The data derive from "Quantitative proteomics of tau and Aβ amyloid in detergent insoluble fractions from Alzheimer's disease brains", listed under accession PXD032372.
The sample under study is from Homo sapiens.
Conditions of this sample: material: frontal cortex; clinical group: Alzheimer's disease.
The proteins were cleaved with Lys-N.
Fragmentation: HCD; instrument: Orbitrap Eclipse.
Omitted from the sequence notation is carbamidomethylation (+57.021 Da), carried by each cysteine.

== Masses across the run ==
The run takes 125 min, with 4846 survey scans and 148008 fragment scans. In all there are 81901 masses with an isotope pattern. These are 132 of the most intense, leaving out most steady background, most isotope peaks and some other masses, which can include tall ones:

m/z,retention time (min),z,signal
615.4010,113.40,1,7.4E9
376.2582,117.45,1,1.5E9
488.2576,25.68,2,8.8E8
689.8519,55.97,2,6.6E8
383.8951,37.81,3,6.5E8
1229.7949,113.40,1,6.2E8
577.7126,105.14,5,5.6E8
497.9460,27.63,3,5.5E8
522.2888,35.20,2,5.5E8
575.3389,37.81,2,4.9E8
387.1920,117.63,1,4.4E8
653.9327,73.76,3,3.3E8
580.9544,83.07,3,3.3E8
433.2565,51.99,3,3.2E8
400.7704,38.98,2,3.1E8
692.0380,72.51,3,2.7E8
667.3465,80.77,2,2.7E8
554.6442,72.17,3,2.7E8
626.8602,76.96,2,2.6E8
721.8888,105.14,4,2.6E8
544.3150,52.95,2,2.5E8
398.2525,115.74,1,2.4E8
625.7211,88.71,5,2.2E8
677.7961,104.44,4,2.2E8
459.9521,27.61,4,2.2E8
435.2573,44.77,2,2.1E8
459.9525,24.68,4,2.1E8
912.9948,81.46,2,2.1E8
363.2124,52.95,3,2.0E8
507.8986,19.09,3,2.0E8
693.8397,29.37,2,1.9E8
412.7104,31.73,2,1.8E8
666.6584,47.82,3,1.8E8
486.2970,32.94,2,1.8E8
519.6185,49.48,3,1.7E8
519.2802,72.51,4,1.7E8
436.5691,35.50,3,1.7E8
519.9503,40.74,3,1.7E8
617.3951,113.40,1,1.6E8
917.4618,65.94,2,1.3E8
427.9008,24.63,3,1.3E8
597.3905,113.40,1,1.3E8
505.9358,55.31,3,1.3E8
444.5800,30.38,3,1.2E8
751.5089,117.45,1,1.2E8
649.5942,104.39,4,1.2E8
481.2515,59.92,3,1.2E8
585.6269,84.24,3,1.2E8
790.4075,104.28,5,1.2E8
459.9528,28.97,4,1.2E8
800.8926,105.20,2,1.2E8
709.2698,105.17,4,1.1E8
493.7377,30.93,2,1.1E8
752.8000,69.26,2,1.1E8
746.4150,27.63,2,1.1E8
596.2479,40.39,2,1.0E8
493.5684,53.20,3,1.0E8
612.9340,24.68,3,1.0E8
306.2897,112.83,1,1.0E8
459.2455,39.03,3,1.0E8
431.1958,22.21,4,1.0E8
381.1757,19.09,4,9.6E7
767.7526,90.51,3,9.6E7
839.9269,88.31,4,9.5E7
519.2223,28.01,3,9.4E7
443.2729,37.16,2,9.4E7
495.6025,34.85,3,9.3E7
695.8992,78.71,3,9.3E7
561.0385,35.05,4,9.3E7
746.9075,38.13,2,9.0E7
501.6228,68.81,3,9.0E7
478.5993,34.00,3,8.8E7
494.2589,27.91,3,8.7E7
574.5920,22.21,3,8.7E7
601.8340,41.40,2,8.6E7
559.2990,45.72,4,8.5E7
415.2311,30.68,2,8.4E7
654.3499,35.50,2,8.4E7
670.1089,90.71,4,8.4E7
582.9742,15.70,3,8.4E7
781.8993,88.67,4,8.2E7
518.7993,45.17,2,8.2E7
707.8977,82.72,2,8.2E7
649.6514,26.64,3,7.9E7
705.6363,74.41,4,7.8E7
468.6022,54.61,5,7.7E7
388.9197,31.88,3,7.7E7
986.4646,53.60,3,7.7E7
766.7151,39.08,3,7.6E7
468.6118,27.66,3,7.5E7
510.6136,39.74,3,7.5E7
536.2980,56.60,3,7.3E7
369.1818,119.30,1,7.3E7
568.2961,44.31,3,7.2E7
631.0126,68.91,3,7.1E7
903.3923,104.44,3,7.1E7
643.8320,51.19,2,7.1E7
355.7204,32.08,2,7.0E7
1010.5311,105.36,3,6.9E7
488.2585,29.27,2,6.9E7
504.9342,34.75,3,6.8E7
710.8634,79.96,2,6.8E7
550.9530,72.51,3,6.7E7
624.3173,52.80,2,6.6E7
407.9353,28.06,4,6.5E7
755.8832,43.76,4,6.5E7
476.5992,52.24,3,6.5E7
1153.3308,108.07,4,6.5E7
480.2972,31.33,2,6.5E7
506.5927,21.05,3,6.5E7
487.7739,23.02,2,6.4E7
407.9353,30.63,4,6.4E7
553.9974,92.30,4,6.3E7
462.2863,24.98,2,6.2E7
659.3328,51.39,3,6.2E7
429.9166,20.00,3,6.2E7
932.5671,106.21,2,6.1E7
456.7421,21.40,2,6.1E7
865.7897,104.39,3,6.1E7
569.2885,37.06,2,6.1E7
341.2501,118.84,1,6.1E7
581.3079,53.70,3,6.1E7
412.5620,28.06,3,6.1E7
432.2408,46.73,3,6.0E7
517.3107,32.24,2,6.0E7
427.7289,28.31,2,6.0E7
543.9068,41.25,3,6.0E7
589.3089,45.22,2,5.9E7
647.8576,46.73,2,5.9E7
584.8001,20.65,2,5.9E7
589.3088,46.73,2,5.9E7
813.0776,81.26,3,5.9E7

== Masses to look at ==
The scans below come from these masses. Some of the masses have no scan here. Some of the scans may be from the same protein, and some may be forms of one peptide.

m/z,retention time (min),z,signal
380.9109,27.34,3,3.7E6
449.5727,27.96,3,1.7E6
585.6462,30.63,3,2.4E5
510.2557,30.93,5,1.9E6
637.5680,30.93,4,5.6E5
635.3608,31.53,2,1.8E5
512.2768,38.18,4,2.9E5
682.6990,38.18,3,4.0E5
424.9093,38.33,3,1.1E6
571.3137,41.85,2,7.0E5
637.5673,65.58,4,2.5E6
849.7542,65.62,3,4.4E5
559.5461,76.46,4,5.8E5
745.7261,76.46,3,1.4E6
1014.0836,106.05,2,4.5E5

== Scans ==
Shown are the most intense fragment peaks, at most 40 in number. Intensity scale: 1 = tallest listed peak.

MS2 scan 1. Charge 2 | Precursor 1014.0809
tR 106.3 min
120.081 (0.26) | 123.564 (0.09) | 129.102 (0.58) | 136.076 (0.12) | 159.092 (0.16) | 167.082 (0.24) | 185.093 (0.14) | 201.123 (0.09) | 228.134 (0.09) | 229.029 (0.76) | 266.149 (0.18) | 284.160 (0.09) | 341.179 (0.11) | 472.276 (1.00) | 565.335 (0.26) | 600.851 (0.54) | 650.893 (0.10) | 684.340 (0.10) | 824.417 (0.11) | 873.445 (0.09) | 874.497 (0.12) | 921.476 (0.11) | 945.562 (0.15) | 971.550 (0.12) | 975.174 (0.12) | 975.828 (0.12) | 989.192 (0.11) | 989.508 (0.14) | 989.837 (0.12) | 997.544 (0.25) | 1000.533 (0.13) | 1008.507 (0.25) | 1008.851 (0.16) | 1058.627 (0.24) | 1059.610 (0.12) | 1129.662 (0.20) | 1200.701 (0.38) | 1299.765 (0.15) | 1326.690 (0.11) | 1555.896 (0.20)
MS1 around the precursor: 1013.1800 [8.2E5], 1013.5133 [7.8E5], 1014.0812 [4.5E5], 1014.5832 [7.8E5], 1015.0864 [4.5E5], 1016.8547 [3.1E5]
Best candidate: KLVQIEYALAAVAGGAPSVGI, fairly confident
Fragment annotation: {"472.276": "y_5", "600.851": "b_11(2+)", "1200.701": "b_11", "565.335": "b_10(2+)", "1058.627": "b_9", "1555.896": "b_16", "1129.662": "b_10", "266.149": "PSV-H2O internal", "1299.765": "b_12", "136.076": "imm Y", "874.497": "b_7", "284.160": "PSV internal", "228.134": "VAG internal"}

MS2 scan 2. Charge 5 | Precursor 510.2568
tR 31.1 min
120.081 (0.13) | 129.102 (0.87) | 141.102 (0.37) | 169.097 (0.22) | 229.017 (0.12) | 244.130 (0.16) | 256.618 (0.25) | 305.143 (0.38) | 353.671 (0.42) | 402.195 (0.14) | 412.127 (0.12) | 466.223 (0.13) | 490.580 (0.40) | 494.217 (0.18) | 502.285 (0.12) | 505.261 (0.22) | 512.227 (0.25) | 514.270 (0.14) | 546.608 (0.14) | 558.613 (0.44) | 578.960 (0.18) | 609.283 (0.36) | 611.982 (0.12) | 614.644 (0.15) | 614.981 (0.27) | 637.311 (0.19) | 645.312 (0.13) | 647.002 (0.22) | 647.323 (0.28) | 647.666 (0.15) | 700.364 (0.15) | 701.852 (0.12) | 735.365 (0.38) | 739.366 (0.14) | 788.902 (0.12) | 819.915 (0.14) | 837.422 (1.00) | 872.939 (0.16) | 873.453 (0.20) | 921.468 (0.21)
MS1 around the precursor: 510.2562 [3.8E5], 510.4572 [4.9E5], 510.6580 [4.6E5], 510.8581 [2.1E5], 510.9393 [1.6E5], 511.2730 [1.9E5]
Best candidate: KHMDPPPAPVQDRSPSPRHPDVS, fairly confident
Fragment annotation: {"837.422": "y_15(2+)", "558.613": "y_15(3+)", "353.671": "b_6(2+)", "490.580": "b_13(3+)", "305.143": "b_5(2+)", "735.365": "b_13(2+)", "141.102": "PA-CO internal", "609.283": "b_5", "614.981": "y_17(3+) 13C", "512.227": "b_4", "256.618": "b_4(2+)", "169.097": "PA internal", "647.002": "y_18(3+)", "921.468": "y_17(2+)", "494.217": "b_4-H2O", "872.939": "y_16(2+)", "614.644": "y_17(3+)", "739.366": "y_13(2+)", "402.195": "b_7(2+)", "788.902": "y_14(2+)"}

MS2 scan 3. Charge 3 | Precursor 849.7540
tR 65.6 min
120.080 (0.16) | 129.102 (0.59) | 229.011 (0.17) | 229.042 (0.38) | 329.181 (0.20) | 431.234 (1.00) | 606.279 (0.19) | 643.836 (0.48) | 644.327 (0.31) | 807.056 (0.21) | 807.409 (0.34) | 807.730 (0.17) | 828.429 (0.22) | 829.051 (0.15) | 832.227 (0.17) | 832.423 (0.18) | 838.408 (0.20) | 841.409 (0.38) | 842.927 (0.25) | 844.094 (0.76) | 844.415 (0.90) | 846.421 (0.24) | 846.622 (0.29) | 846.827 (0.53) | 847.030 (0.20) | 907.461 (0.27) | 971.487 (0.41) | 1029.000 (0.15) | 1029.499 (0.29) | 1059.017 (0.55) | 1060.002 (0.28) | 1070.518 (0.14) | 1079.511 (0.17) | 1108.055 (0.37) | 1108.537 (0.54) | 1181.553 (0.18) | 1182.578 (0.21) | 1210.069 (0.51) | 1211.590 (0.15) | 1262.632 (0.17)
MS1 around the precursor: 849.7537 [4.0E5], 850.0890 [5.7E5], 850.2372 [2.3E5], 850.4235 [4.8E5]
Best candidate: KGFGTDEQAIVDVVANRSNDQRQ, fairly confident
Fragment annotation: {"431.234": "y_3", "844.094": "prec-NH3(3+)", "1059.017": "b_20(2+)", "1210.069": "y_22(2+)", "643.836": "y_11(2+)", "971.487": "y_17(2+)", "1108.055": "y_20(2+)", "807.409": "y_14(2+)", "1029.499": "b_10-H2O", "842.927": "y_15(2+)", "807.056": "y_22(3+)", "606.279": "b_6", "1181.553": "y_21(2+)", "1079.511": "y_19(2+)", "120.080": "imm F", "1029.000": "y_18(2+)", "1070.518": "y_9-H2O"}

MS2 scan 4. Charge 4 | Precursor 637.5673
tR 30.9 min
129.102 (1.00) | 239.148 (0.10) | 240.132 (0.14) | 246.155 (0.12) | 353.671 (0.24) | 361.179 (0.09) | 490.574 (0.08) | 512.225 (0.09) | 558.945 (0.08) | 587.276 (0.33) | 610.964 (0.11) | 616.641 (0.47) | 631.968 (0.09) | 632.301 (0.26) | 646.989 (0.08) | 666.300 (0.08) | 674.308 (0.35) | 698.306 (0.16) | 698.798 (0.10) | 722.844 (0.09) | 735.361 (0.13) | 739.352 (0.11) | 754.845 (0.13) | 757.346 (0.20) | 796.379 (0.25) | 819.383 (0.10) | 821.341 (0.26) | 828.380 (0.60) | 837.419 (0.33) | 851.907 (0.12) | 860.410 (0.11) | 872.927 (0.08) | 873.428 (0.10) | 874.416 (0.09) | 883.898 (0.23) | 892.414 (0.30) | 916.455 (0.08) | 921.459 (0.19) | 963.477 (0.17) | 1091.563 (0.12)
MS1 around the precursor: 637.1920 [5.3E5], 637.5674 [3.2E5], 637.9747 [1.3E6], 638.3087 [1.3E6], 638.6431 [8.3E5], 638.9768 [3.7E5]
The same neutral mass as scan 2, at another charge and at about the same time. Recurring here: scan 2's b_6(2+), b_13(2+), b_13(3+), y_13(2+), y_15(2+), y_16(2+), y_17(2+) and y_18(3+).
Best candidate: KHMDPPPAPVQDRSPSPRHPDVS, fairly confident
Fragment annotation: {"837.419": "y_15(2+)", "353.671": "b_6(2+)", "921.459": "y_17(2+)", "735.361": "b_13(2+)", "739.352": "y_13(2+)", "873.428": "y_16(2+) 13C", "512.225": "b_4", "874.416": "b_8", "490.574": "b_13(3+)", "646.989": "y_18(3+)", "872.927": "y_16(2+)"}
Apparently also in the isolation window: KQFLSETEKM(+15.99)SPEDRA (3+), giving y_2 246.155, y_3 361.179, y_5 587.276, y_6 674.308, y_7 821.341, b_9 1091.563

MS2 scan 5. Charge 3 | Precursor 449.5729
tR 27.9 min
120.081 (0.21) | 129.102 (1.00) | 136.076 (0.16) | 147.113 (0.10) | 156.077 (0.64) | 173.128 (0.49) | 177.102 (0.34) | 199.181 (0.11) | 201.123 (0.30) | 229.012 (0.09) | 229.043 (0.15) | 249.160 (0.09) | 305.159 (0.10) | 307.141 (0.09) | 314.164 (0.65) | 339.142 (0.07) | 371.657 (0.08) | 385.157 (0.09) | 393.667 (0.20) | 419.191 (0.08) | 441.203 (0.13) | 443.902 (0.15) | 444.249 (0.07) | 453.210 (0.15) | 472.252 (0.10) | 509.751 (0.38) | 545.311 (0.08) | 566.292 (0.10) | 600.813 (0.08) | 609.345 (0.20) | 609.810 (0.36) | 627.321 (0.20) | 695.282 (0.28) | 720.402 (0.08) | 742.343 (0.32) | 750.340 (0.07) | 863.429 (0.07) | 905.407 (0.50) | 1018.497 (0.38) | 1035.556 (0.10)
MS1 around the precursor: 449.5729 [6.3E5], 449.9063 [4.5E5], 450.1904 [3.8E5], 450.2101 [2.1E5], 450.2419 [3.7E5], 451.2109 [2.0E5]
Best candidate: KSILYDERSVH, confident
Fragment annotation: {"314.164": "y_5(2+)", "156.077": "y_1", "905.407": "y_7", "173.128": "SI-CO internal", "1018.497": "y_8", "509.751": "y_8(2+)", "609.810": "y_10(2+)", "742.343": "y_6", "201.123": "SI internal", "627.321": "y_5", "136.076": "imm Y", "453.210": "y_7(2+)", "443.902": "prec-NH3(3+)", "566.292": "y_9(2+)", "305.159": "y_5-H2O(2+)", "472.252": "ERSV internal"}

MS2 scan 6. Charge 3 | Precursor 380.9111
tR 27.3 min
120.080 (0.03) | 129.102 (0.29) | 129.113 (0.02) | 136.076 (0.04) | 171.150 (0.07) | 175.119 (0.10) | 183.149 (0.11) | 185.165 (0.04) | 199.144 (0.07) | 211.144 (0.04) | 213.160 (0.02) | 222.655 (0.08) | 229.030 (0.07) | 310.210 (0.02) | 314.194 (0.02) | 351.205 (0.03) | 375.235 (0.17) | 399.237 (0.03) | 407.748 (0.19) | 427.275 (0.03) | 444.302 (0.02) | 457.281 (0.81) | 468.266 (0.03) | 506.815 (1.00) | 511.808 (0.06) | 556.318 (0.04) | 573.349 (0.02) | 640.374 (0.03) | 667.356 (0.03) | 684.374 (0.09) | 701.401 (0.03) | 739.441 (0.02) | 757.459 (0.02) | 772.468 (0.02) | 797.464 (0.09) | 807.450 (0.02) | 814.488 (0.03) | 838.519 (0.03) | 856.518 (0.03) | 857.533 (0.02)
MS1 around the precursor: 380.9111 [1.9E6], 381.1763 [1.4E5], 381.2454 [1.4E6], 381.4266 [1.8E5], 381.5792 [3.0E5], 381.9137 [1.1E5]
Best candidate: KVVLQELRR, confident
Fragment annotation: {"506.815": "y_8(2+)", "457.281": "y_7(2+)", "407.748": "y_6(2+)", "375.235": "prec-NH3(3+)", "175.119": "y_1", "684.374": "y_5-NH3", "797.464": "y_6-NH3", "222.655": "y_3(2+)", "171.150": "VV-CO internal", "199.144": "VV internal", "185.165": "VL-CO internal", "556.318": "y_4-NH3", "211.144": "b_2-NH3", "814.488": "y_6", "701.401": "y_5", "351.205": "y_5(2+)", "399.237": "y_6-NH3(2+)", "427.275": "y_3-NH3", "314.194": "y_2-NH3", "573.349": "y_4", "444.302": "y_3", "310.210": "b_3-NH3", "213.160": "VL internal", "129.113": "imm R"}

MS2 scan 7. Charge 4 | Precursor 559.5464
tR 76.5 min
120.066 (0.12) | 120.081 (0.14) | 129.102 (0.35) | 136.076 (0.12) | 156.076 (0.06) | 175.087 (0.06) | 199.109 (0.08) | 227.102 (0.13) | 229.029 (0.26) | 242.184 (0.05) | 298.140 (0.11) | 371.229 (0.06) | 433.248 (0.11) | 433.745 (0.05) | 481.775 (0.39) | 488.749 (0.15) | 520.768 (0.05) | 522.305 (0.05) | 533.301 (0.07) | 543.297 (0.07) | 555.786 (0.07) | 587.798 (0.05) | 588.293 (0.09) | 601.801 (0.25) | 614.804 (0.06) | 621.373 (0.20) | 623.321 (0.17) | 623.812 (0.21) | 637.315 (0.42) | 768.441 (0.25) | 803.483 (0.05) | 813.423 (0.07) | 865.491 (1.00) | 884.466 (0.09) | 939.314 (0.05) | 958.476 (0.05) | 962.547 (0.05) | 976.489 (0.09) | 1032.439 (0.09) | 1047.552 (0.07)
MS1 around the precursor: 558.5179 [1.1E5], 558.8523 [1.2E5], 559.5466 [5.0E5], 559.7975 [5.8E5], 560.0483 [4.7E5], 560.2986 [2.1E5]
Best candidate: KIECGPKYPEAPPFVRFVT, confident
Fragment annotation: {"865.491": "y_7", "637.315": "b_11(2+)", "481.775": "y_8(2+)", "768.441": "y_6", "601.801": "b_10(2+)", "621.373": "y_5", "488.749": "b_8(2+)", "120.081": "imm F", "227.102": "PE internal", "120.066": "y_1", "136.076": "imm Y", "298.140": "PEA internal", "433.248": "y_7(2+)", "976.489": "b_8", "199.109": "PE-CO internal", "813.423": "b_7", "371.229": "b_3", "958.476": "b_8-H2O", "522.305": "y_4", "242.184": "b_2", "962.547": "y_8"}

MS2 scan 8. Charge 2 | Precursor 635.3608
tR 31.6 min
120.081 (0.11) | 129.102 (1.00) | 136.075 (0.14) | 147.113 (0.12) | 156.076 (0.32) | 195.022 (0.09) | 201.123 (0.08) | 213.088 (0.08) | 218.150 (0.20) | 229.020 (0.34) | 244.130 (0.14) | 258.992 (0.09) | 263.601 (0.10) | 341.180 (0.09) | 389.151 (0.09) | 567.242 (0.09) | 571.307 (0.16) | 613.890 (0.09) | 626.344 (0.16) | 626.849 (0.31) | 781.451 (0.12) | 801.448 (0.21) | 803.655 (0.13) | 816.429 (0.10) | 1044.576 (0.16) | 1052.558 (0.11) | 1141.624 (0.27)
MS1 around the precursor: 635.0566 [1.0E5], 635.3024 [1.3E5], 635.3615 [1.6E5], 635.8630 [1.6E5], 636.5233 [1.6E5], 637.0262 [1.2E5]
Best candidate: KPGSVVAAAAAEAK, fairly confident
Fragment annotation: {"129.102": "y_1-H2O", "626.849": "prec-NH3(2+)", "1141.624": "y_13", "801.448": "y_9", "218.150": "y_2", "571.307": "y_13(2+)", "626.344": "prec-H2O(2+)", "1044.576": "y_12", "244.130": "GSV internal", "781.451": "b_9", "147.113": "y_1", "1052.558": "b_12", "341.180": "PGSV internal", "201.123": "y_2-NH3"}

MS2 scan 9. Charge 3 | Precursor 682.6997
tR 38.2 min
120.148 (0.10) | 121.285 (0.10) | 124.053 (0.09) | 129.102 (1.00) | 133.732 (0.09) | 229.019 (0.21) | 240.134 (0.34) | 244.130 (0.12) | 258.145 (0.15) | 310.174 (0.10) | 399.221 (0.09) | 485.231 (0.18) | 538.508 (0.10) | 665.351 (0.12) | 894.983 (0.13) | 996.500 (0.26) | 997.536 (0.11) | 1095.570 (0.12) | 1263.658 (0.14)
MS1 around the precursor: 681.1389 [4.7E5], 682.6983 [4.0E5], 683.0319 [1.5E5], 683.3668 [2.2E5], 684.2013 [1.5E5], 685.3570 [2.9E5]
Best candidate: KEPAKTQPAVATAATAAEKY, fairly confident
Fragment annotation: {"240.134": "b_2-H2O", "996.500": "y_10", "258.145": "b_2", "1263.658": "y_13", "894.983": "y_18(2+)", "1095.570": "y_11", "244.130": "ATA internal", "310.174": "y_2"}

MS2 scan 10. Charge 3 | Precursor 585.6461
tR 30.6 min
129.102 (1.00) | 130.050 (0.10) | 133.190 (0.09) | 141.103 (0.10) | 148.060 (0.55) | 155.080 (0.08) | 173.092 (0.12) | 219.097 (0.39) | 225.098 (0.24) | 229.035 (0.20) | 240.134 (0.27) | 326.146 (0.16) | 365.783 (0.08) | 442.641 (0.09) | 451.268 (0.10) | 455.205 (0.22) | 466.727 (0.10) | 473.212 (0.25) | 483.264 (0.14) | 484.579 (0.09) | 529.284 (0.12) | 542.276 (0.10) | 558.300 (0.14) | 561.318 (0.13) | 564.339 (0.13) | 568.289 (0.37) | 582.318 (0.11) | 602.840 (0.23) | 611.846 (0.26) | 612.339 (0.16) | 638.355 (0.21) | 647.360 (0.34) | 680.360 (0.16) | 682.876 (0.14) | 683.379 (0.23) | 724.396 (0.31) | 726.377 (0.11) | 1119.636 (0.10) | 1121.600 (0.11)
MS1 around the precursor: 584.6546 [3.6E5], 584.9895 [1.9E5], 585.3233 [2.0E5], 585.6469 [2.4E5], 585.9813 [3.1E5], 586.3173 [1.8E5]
Best candidate: KEPAKTQPAVATAATAAE, fairly confident
Fragment annotation: {"148.060": "y_1", "219.097": "y_2", "647.360": "b_13(2+)", "724.396": "b_15-H2O(2+)", "240.134": "b_2-H2O", "611.846": "b_12(2+)", "683.379": "b_14(2+) 13C", "602.840": "b_12-H2O(2+)", "638.355": "b_6-NH3", "682.876": "b_14(2+)", "561.318": "b_11(2+)", "130.050": "y_1-H2O"}

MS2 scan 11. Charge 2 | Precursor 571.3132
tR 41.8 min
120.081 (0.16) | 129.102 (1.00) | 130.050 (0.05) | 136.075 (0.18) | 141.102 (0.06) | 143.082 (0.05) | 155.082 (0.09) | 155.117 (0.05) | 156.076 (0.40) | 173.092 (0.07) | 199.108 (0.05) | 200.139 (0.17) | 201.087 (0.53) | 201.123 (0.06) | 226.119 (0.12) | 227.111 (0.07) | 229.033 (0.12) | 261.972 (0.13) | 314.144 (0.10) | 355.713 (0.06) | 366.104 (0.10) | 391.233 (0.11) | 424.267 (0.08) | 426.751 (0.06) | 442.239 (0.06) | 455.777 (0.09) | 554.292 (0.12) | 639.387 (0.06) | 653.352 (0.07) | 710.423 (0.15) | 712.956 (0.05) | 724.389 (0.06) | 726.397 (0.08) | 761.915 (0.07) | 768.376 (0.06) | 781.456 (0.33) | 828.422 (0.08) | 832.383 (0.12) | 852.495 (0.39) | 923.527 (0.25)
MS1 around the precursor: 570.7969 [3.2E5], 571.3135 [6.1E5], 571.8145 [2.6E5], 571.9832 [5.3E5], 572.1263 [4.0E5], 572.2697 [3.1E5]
Best candidate: KPGSVVAAAAAEA, fairly confident
Fragment annotation: {"201.087": "y_2-H2O", "852.495": "b_10", "781.456": "b_9", "923.527": "b_11", "710.423": "b_8", "391.233": "b_9(2+)", "355.713": "b_8(2+)", "426.751": "b_10(2+)", "639.387": "b_7"}

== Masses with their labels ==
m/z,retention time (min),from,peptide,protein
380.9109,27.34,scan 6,KVVLQELRR,UBE2V1 (or a close relative)
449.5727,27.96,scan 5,KSILYDERSVH,PSMA2
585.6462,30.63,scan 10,KEPAKTQPAVATAATAAE,MECP2
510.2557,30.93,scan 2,KHMDPPPAPVQDRSPSPRHPDVS,MAP1B
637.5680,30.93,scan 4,KHMDPPPAPVQDRSPSPRHPDVS,MAP1B
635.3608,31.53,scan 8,KPGSVVAAAAAEAK,MECP2
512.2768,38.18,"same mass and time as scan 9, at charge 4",KEPAKTQPAVATAATAAEKY,MECP2
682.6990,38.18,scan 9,KEPAKTQPAVATAATAAEKY,MECP2
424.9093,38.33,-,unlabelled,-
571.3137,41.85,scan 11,KPGSVVAAAAAEA,MECP2
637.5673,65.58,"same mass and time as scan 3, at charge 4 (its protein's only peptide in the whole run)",KGFGTDEQAIVDVVANRSNDQRQ,ANXA7 (rests on one peptide)
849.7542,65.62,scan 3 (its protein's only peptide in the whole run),KGFGTDEQAIVDVVANRSNDQRQ,ANXA7 (rests on one peptide)
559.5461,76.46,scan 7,KIECGPKYPEAPPFVRFVT,UBE2V1
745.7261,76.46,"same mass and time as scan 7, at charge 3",KIECGPKYPEAPPFVRFVT,UBE2V1
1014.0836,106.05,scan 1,KLVQIEYALAAVAGGAPSVGI,PSMA2

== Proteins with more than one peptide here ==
- Scans 1 and 5: 2 peptides of Proteasome subunit alpha type-2 (PSMA2, P25787). These scans cover residues 18-38 and 53-63 of its 234 residues.
- Scans 6 and 7: 2 peptides of Ubiquitin-conjugating enzyme E2 variant 1 (UBE2V1, Q13404). These scans cover residues 68-86 and 118-126 of its 147 residues. 1 of the peptides could also come from a close relative.
- Scans 8, 9, 10 and 11: 4 peptides of Methyl-CpG-binding protein 2 (MECP2, P51608). These scans cover residues 271-284 and 431-450 of its 486 residues.